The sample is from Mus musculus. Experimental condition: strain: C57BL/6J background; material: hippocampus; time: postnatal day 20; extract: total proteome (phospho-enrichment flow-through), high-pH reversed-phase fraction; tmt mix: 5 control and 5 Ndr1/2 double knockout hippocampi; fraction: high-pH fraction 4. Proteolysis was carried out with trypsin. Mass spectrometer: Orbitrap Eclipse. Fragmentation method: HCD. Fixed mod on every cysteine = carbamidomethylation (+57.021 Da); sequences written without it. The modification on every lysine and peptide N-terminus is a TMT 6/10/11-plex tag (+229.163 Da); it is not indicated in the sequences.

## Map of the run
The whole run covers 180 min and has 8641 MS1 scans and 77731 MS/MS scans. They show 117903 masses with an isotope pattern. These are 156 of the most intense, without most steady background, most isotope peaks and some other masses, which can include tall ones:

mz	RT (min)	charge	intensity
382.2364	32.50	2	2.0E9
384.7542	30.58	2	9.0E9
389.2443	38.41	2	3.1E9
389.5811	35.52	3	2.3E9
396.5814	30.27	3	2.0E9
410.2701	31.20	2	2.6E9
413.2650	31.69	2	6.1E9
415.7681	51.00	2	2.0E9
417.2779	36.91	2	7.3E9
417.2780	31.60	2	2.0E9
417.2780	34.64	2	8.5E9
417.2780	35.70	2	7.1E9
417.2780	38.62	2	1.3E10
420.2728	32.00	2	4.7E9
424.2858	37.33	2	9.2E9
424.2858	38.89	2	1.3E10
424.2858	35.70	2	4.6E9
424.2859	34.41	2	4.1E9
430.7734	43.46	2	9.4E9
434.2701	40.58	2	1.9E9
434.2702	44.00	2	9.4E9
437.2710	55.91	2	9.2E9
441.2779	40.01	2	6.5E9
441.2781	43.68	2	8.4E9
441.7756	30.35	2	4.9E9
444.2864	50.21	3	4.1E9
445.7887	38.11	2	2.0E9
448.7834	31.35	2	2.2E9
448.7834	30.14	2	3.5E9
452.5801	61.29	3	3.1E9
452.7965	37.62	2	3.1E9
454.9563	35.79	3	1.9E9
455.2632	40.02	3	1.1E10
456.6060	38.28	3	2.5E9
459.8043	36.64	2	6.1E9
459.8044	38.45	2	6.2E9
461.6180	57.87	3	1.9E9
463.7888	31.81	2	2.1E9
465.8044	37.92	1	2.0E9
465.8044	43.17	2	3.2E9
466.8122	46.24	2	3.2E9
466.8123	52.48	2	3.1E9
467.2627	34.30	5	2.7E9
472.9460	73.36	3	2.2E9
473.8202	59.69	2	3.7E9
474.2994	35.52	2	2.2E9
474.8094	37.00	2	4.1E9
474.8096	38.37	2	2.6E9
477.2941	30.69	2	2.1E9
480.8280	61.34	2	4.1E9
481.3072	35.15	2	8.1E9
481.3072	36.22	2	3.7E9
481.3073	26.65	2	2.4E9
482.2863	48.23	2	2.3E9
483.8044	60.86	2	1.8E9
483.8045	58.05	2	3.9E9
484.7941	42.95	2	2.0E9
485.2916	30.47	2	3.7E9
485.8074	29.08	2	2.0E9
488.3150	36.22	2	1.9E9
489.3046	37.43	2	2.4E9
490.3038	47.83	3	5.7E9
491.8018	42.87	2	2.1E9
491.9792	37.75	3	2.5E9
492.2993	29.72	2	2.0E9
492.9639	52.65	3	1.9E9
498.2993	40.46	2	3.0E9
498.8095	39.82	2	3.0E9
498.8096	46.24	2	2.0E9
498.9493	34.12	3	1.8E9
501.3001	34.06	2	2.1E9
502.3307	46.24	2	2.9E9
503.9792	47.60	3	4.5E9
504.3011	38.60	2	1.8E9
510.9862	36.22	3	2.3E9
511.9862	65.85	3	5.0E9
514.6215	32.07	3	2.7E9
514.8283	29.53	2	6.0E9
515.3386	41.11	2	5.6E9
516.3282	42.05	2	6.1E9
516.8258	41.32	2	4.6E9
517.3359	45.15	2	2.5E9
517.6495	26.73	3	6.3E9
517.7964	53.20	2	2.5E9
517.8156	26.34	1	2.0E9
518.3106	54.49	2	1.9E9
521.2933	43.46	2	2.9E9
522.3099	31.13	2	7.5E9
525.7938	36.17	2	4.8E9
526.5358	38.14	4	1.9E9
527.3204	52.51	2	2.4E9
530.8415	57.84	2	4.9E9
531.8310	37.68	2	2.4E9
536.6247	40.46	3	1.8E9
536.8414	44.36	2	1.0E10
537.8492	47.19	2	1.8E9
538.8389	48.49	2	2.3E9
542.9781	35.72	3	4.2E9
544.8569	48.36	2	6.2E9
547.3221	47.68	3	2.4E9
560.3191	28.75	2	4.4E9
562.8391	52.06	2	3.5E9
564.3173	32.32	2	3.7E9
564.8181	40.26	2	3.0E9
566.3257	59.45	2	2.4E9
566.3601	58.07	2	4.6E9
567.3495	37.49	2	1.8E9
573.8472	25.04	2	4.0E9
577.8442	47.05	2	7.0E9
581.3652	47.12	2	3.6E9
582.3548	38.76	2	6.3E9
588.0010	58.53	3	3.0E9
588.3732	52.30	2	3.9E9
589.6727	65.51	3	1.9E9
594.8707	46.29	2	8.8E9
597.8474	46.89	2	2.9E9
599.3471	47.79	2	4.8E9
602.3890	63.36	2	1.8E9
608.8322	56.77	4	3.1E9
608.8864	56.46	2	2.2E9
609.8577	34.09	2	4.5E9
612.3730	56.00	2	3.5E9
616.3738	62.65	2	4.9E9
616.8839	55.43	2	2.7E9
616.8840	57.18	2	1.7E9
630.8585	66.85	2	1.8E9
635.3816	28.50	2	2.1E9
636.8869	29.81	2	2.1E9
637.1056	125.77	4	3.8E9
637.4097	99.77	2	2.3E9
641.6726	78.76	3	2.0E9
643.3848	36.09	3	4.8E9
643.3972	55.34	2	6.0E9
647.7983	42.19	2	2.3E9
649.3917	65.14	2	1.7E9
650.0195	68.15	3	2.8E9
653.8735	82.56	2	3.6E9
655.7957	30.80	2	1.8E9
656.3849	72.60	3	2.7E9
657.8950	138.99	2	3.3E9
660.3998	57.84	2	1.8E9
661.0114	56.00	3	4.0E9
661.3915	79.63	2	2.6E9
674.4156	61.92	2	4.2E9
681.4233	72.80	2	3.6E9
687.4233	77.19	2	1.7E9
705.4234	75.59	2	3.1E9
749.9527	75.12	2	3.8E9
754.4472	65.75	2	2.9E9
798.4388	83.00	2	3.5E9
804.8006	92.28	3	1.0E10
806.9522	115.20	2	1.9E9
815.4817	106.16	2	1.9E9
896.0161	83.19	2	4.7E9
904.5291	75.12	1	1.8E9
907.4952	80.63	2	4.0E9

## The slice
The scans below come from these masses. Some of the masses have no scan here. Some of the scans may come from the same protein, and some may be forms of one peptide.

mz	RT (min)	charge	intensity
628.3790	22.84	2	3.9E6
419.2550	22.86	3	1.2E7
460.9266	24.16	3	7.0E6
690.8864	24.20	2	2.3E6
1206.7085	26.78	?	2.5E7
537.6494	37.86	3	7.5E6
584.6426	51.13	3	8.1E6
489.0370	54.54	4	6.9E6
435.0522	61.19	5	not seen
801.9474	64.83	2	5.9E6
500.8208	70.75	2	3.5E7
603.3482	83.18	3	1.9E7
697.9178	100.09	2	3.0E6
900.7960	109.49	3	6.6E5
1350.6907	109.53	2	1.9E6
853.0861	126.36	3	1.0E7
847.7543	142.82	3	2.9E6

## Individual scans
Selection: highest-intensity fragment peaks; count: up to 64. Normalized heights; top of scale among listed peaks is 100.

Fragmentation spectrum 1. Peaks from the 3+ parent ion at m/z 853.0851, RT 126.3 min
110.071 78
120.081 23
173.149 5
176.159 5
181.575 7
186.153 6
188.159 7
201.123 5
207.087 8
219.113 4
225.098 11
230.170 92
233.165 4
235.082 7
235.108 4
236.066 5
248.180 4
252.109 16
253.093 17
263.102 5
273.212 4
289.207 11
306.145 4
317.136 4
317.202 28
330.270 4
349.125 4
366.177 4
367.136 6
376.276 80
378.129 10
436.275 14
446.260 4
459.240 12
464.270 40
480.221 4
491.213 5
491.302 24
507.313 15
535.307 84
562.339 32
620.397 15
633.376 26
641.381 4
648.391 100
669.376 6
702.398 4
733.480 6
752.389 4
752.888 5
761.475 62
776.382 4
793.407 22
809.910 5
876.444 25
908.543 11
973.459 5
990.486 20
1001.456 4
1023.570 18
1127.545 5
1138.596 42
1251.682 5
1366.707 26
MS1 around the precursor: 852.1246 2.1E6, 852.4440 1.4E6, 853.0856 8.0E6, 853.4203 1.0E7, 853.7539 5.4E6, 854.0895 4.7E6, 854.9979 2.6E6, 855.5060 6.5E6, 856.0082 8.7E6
Candidate: SFALLFDDIDHNM(+15.99)CAADK (secure)
Annotation:
Imm-H 110.071
Imm-F 120.081
internal FA 219.113
internal DH-CO 225.098
intact tag 230.170
internal FD-CO 235.108
internal HN 252.109
internal DH 253.093
internal FD 263.102
a1 289.207
b1 317.202
internal IDH 366.177
internal DHN 367.136
y1 376.276
internal FDD 378.129
a2 436.275
b2-H2O 446.260
b2 464.270
internal IDHN 480.221
internal LFDD 491.213
y2 491.302
a3 507.313
b3 535.307
y3 562.339
a4 620.397
y4 633.376
b4 648.391
a5 733.480
b11++ 752.389
b11++ iso1 752.888
b5 761.475
y5-NH3 776.382
y5 793.407
y6-CH4SO 876.444
b6 908.543
y7-CH4SO 990.486
b7 1023.570
y8-CH4SO 1127.545
b8 1138.596
b9 1251.682
b10 1366.707

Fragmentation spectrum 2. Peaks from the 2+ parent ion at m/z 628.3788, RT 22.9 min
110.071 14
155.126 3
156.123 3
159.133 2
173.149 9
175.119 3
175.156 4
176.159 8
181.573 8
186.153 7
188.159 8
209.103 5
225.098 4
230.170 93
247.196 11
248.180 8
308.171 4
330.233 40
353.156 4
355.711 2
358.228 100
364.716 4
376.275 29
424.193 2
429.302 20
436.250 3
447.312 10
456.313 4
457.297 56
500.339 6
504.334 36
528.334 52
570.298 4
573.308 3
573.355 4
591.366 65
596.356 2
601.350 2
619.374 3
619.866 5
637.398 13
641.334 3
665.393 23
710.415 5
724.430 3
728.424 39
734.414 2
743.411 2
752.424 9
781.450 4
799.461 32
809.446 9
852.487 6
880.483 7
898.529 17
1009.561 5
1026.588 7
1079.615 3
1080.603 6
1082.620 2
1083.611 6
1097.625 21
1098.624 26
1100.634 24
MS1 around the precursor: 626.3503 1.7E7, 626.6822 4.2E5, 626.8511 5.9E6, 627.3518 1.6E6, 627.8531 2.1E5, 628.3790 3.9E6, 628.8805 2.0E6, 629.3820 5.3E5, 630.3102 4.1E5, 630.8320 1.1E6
Candidate: QVAHSGAK (secure)
Annotation:
Imm-H 110.071
internal AH 209.103
internal HS 225.098
intact tag 230.170
internal VAH 308.171
a1 330.233
internal AHSG 353.156
y5-H2O++ 355.711
b1 358.228
y5++ 364.716
y1 376.275
a2 429.302
y2 447.312
b2 457.297
a3 500.339
y3 504.334
b3 528.334
y4-H2O 573.355
y4 591.366
precursor-H2O++ 619.374
precursor-NH3++ 619.866
a4 637.398
b4 665.393
y5-H2O 710.415
a5 724.430
y5 728.424
b5-H2O 734.414
b5 752.424
y6-H2O 781.450
y6 799.461
b6 809.446
a7 852.487
b7 880.483
y7 898.529

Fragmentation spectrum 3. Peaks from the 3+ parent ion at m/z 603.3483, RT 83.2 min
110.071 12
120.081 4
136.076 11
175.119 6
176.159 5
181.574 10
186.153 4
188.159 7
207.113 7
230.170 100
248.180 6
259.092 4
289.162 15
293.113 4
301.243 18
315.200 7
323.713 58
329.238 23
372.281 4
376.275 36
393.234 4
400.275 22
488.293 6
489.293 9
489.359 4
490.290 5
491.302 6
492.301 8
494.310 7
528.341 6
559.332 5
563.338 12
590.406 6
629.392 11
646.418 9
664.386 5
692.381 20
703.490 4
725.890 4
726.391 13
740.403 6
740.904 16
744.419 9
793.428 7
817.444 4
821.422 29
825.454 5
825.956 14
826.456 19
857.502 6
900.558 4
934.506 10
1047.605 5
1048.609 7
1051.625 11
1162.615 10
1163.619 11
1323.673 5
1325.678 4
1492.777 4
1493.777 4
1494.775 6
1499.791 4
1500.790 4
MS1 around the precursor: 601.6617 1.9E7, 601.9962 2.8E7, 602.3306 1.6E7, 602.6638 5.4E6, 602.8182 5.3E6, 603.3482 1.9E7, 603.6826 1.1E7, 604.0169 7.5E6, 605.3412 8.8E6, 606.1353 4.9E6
Candidate: VAYEELLDNRK (secure)
Annotation:
Imm-Y 136.076
intact tag 230.170
internal EE 259.092
internal YE 293.113
a1 301.243
y3-NH3++ 315.200
y3++ 323.713
b1 329.238
a2 372.281
y1 376.275
b2 400.275
y6++ 494.310
b3 563.338
y3-NH3 629.392
y3 646.418
a4 664.386
b4 692.381
y10++ 740.403
y4-NH3 744.419
a5 793.428
b5 821.422
y5-NH3 857.502
b6 934.506
b8 1162.615
b8 iso1 1163.619

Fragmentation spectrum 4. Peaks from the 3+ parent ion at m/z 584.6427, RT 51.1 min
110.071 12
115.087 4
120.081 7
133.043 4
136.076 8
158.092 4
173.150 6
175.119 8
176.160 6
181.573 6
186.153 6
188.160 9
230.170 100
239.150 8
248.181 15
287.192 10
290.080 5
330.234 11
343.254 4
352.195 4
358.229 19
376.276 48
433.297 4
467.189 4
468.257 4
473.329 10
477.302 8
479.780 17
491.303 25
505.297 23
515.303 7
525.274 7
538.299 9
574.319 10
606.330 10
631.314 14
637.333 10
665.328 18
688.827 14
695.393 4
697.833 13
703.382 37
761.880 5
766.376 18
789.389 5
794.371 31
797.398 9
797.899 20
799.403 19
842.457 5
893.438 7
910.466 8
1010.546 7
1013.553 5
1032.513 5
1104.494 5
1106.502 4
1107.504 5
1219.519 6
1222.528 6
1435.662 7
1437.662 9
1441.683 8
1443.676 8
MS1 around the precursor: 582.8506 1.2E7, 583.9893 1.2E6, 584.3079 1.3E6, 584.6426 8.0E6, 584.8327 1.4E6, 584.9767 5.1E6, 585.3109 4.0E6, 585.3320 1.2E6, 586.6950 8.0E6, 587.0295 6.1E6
Candidate: GAFCEVRPDDK (secure)
Annotation:
Imm-F 120.081
Imm-C(cam) 133.043
intact tag 230.170
b1 287.192
internal CE 290.080
a2 330.234
y4++ 352.195
b2 358.229
y1 376.276
internal VRPD 468.257
a3 477.302
y6++ 479.780
y2 491.303
b3 505.297
b7++ 525.274
y3 606.330
b9++ 631.314
a4 637.333
b4 665.328
b10++ 688.827
y4 703.382
a5 766.376
b5 794.371
y5-NH3 842.457
b6 893.438
b7-NH3 1032.513

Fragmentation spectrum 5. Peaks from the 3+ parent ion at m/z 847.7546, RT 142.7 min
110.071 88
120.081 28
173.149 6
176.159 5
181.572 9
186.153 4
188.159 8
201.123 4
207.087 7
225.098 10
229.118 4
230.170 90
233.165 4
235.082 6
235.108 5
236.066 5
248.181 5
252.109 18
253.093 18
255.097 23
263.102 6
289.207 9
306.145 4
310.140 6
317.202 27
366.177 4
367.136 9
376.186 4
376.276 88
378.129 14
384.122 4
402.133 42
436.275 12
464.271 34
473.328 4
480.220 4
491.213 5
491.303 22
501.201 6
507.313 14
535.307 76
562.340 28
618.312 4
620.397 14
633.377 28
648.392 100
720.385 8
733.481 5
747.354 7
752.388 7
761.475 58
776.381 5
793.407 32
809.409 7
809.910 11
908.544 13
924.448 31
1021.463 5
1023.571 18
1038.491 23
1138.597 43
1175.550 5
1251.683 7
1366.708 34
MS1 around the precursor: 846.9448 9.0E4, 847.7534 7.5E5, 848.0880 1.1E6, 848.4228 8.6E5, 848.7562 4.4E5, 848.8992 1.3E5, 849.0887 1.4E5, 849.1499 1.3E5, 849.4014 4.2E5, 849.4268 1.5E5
Compared with scan 1, the neutral mass is about 15.99 Da lighter. The peaks in common include that scan's b9, b10, b11++, y1, y2, y3, y4 and y5.
Candidate: SFALLFDDIDHNMCAADK (secure)
Annotation:
Imm-H 110.071
Imm-F 120.081
internal DI-CO 201.123
internal DH-CO 225.098
internal DI 229.118
intact tag 230.170
internal FD-CO 235.108
internal HN 252.109
internal DH 253.093
internal FD 263.102
a1 289.207
b1 317.202
internal IDH 366.177
internal DHN 367.136
internal LFD 376.186
y1 376.276
internal FDD 378.129
a2 436.275
b2 464.271
internal IDHN 480.220
internal LFDD 491.213
y2 491.303
a3 507.313
b3 535.307
y3 562.340
a4 620.397
y4 633.377
b4 648.392
a5 733.481
b11++ 752.388
b5 761.475
y5-NH3 776.381
y5 793.407
b12++ 809.409
b12++ iso1 809.910
b6 908.544
y6 924.448
y7-NH3 1021.463
b7 1023.571
y7 1038.491
b8 1138.597
y8 1175.550
b9 1251.683
b10 1366.708

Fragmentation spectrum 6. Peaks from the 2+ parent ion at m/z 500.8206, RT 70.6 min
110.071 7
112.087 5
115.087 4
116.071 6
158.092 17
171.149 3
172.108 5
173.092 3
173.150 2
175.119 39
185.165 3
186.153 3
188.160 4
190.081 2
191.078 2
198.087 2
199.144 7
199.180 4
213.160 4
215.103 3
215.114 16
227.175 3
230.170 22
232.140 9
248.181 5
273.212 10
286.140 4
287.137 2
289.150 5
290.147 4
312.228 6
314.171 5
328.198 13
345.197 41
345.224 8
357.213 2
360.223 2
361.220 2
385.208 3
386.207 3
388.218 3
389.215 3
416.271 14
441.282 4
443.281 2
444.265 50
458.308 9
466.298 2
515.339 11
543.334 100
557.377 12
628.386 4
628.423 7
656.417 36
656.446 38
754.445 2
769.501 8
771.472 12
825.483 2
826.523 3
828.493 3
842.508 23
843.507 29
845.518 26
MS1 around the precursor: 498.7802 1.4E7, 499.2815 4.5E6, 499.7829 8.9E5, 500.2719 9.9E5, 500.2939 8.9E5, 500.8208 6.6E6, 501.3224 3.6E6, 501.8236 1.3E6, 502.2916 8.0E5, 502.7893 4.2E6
Candidate: DVVILGR (secure)
Annotation:
Imm-R-NH3 112.087
y1-NH3 158.092
internal VV-CO 171.149
y1 175.119
internal VI-CO 185.165
internal VV 199.144
internal IL-CO 199.180
internal VI 213.160
y2-NH3 215.114
internal IL 227.175
intact tag 230.170
y2 232.140
internal VVI 312.228
y3-NH3 328.198
b1 345.197
y3 345.224
a2 416.271
y4-NH3 441.282
b2 444.265
y4 458.308
a3 515.339
b3 543.334
y5 557.377
a4 628.423
b4 656.417
y6 656.446
b5 769.501
b6 826.523

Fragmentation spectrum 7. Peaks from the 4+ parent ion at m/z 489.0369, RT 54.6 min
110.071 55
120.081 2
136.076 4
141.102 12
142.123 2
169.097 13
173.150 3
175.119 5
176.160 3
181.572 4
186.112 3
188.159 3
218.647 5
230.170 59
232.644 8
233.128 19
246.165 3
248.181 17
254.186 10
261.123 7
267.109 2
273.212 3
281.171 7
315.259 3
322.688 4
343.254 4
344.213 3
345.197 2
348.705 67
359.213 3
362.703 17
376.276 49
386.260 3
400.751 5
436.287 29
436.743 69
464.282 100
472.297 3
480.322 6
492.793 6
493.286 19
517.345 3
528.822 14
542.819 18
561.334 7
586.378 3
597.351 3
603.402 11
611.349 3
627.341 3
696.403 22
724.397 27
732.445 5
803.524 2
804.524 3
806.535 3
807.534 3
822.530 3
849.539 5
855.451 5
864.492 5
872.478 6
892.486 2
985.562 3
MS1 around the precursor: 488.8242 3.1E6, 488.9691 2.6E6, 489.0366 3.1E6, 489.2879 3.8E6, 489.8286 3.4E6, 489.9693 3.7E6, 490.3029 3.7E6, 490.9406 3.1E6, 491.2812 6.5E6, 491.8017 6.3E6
Candidate: NGSRLDIVHENLK (secure)
Annotation:
Imm-H 110.071
intact tag 230.170
b4++ 322.688
b1 344.213
y1 376.276
b6++ 436.743
b7++ 493.286
b8++ 542.819
y3-NH3 586.378
y3 603.402
b9++ 611.349
b4-NH3 627.341
y4 732.445
b6-NH3 855.451
b6 872.478
b7 985.562

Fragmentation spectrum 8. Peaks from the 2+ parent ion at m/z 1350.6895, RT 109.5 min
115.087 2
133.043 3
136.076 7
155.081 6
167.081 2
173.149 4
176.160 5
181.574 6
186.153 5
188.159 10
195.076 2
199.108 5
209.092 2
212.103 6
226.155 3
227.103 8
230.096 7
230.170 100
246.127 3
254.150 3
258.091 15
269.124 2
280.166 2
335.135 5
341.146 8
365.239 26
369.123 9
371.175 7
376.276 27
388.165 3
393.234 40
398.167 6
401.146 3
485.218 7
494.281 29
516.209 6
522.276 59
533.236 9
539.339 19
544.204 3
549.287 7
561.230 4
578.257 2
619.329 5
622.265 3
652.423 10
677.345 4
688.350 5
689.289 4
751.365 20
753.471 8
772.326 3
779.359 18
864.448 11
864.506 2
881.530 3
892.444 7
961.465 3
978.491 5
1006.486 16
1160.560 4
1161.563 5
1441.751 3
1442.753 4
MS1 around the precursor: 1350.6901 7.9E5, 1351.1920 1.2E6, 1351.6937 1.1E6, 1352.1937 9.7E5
Candidate: YEPCLNPGVPENGYQTLYK (secure)
Annotation:
Imm-C(cam) 133.043
Imm-Y 136.076
internal PG 155.081
internal EP-CO 199.108
internal EP-H2O 209.092
internal NP 212.103
internal EP 227.103
internal PC-CO 230.096
intact tag 230.170
internal PGV 254.150
internal PC 258.091
internal NPG 269.124
internal NGY 335.135
internal PEN 341.146
a1 365.239
internal PCL 371.175
y1 376.276
internal CLN 388.165
b1 393.234
internal PENG 398.167
internal PCLN 485.218
a2 494.281
b2 522.276
y2 539.339
internal PENGY 561.230
b3 619.329
y3 652.423
internal PENGYQ 689.289
a4 751.365
y4 753.471
b4 779.359
a5 864.448
y5-NH3 864.506
y5 881.530
b5 892.444
a6 978.491
b6 1006.486
b8 1160.560
b8 iso1 1161.563
y10 1441.751
y10 iso1 1442.753

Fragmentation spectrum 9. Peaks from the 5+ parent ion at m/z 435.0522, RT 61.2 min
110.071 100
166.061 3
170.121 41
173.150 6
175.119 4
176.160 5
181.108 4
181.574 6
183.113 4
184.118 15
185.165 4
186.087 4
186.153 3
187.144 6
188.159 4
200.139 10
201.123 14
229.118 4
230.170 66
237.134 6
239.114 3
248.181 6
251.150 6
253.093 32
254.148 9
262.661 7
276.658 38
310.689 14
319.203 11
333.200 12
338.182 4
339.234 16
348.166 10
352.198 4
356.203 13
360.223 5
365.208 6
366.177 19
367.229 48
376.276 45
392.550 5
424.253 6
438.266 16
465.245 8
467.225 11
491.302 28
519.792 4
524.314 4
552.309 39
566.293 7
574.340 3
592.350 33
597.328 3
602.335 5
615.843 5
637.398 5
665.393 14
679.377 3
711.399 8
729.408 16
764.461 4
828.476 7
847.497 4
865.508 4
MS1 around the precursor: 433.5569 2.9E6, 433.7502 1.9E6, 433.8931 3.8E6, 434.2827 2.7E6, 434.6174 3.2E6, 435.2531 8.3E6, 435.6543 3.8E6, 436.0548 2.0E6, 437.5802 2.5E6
Candidate: HANIVTLHDIVHTDK (secure)
Annotation:
Imm-H 110.071
internal VT-H2O 183.113
b1++ 184.118
internal AN 186.087
internal VT 201.123
internal DI 229.118
intact tag 230.170
internal VH 237.134
internal HT 239.114
internal LH 251.150
internal HD 253.093
b3++ 276.658
b4++ 333.200
internal VHT 338.182
a1 339.234
internal TLH 352.198
y4-H2O++ 356.203
y4++ 365.208
internal LHD 366.177
b1 367.229
y1 376.276
b6-H2O++ 424.253
b2 438.266
internal HDIV 465.245
internal TLHD 467.225
y2 491.302
y7-H2O++ 519.792
a3 524.314
b3 552.309
y3-H2O 574.340
y3 592.350
y8++ 597.328
b9++ 615.843
a4 637.398
b4 665.393
y4-H2O 711.399
y4 729.408
b5 764.461
y5 828.476
b6-H2O 847.497
b6 865.508

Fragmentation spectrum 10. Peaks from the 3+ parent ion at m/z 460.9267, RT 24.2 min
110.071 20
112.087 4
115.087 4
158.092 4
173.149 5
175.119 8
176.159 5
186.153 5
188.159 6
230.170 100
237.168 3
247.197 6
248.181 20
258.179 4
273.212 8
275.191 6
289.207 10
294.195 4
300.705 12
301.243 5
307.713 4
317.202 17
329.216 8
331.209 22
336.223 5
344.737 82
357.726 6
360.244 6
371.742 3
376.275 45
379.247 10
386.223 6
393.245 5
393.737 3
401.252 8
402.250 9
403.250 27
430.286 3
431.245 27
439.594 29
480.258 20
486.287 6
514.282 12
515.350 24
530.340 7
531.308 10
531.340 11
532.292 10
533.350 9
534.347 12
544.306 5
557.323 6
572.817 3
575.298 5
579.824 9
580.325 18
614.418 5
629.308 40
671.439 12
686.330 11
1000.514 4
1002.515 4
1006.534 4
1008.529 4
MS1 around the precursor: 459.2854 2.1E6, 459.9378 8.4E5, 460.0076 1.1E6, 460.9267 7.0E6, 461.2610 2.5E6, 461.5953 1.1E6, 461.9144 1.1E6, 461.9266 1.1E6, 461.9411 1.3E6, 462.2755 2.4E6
Candidate: SNM(+15.99)N(+0.98)GVRK (secure)
Annotation:
Imm-R-NH3 112.087
intact tag 230.170
y2-NH3++ 258.179
a1 289.207
y3-NH3++ 307.713
b1 317.202
y4-NH3++ 336.223
y4++ 344.737
y1 376.275
y5-NH3++ 393.737
y5++ 402.250
a2 403.250
b2 431.245
precursor-CH4SO+++ 439.594
b3-CH4SO 514.282
y2-NH3 515.350
y3-NH3 614.418
b4-CH4SO 629.308
y4-NH3 671.439
b5-CH4SO 686.330

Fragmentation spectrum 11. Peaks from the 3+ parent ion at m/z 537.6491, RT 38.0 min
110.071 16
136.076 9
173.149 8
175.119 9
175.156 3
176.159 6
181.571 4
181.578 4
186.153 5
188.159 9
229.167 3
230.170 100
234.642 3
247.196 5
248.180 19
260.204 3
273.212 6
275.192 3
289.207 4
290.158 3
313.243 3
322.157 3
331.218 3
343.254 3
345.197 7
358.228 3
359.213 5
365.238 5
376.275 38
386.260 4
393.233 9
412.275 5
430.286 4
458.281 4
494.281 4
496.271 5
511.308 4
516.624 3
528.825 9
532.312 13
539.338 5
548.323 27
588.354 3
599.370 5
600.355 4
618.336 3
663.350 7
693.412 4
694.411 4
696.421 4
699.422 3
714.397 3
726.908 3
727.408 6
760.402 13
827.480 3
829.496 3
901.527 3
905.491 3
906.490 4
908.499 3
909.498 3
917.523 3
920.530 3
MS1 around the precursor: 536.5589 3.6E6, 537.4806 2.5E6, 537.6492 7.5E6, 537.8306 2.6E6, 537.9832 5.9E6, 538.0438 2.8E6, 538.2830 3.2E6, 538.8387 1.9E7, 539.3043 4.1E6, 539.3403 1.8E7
Candidate: YTKPN(+0.98)GDK (secure)
Annotation:
Imm-Y 136.076
intact tag 230.170
a1 365.238
y1 376.275
b1 393.233
b2 494.281
b5++ 532.312
y3 548.323
b7++ 618.336
y4 663.350
y5 760.402

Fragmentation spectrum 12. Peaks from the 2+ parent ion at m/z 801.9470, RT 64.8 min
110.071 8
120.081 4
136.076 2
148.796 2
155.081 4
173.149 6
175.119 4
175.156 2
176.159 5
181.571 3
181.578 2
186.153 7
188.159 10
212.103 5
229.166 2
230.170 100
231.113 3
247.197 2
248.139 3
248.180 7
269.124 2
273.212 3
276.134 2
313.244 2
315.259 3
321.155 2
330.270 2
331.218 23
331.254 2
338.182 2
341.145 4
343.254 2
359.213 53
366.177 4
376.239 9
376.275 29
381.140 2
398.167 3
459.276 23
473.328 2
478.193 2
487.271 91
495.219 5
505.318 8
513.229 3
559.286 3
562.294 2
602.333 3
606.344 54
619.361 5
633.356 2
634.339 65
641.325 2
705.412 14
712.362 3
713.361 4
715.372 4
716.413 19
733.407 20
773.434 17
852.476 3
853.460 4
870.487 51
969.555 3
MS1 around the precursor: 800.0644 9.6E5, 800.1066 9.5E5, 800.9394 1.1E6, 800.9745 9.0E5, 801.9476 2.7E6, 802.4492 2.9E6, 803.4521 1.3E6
Candidate: EQFVPGPNEK (secure)
Annotation:
Imm-F 120.081
internal PG 155.081
internal PN 212.103
intact tag 230.170
internal QF-CO 248.139
internal GPN 269.124
internal QF 276.134
a1 331.218
internal PNE 341.145
b1 359.213
internal PGPN 366.177
y1 376.275
internal GPNE 398.167
a2 459.276
b2 487.271
internal PGPNE 495.219
y2 505.318
y3-NH3 602.333
a3 606.344
y3 619.361
b3 634.339
a4 705.412
y4 716.413
b4 733.407
y5 773.434
y6-H2O 852.476
y6-NH3 853.460
y6 870.487
y7 969.555

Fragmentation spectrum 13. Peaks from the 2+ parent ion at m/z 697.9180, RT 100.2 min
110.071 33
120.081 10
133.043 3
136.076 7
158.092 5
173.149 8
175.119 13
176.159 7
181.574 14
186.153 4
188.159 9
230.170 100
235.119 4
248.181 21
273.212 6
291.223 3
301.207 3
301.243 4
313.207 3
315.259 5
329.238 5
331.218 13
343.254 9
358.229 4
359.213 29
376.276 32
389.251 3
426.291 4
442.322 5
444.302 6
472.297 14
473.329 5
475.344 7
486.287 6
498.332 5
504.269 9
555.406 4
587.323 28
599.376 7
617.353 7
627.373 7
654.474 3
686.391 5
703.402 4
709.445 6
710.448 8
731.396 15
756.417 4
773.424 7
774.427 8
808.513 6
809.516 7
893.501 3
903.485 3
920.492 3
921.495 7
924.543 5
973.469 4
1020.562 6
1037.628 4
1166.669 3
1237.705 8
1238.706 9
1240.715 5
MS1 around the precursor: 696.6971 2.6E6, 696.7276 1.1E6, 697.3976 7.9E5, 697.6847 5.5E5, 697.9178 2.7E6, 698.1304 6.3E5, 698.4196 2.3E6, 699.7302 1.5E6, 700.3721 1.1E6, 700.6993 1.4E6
Candidate: EIDVSFVK (secure)
Annotation:
Imm-F 120.081
intact tag 230.170
a1 331.218
b1 359.213
y1 376.276
a2 444.302
b2 472.297
y2 475.344
b3 587.323
b4 686.391
y4 709.445
b5 773.424
y5 808.513
b6 920.492

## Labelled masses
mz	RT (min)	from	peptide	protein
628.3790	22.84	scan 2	QVAHSGAK	Oga
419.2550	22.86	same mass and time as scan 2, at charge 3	QVAHSGAK	Oga
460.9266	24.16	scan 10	SNM(+15.99)N(+0.98)GVRK	Oga
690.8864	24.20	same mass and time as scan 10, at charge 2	SNM(+15.99)N(+0.98)GVRK	Oga
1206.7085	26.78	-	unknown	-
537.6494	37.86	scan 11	YTKPN(+0.98)GDK	Oga
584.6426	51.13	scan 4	GAFCEVRPDDK	Oga
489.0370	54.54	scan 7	NGSRLDIVHENLK	Cdk17
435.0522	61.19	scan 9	HANIVTLHDIVHTDK	Cdk17
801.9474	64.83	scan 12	EQFVPGPNEK	Oga
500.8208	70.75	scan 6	DVVILGR	Oga
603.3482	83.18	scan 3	VAYEELLDNRK	Sez6l2 (or a close relative)
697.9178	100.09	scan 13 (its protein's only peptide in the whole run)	EIDVSFVK	Ephb1 (rests on one peptide)
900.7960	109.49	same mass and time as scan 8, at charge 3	YEPCLNPGVPENGYQTLYK	Sez6l2 (or a close relative)
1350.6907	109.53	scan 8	YEPCLNPGVPENGYQTLYK	Sez6l2 (or a close relative)
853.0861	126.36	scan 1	SFALLFDDIDHNM(+15.99)CAADK	Oga
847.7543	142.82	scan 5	SFALLFDDIDHNMCAADK	Oga

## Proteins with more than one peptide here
- Scans 1, 2, 4, 5, 6, 10, 11 and 12: 7 peptides of Protein O-GlcNAcase (Oga, Q9EQQ9). These scans cover residues 168-185, 334-341, 401-408, 536-545, 805-812, 875-885 and 908-914 of its 916 residues.
- Scans 3 and 8: 2 peptides of Isoform 2 of Seizure 6-like protein 2 (Sez6l2, Q4V9Z5-2). These scans cover residues 768-786 and 830-840 of its 923 residues. Each could also come from a close relative.
- Scans 7 and 9: 2 peptides of Cyclin-dependent kinase 17 (Cdk17, Q8K0D0). These scans cover residues 90-102 and 247-261 of its 523 residues.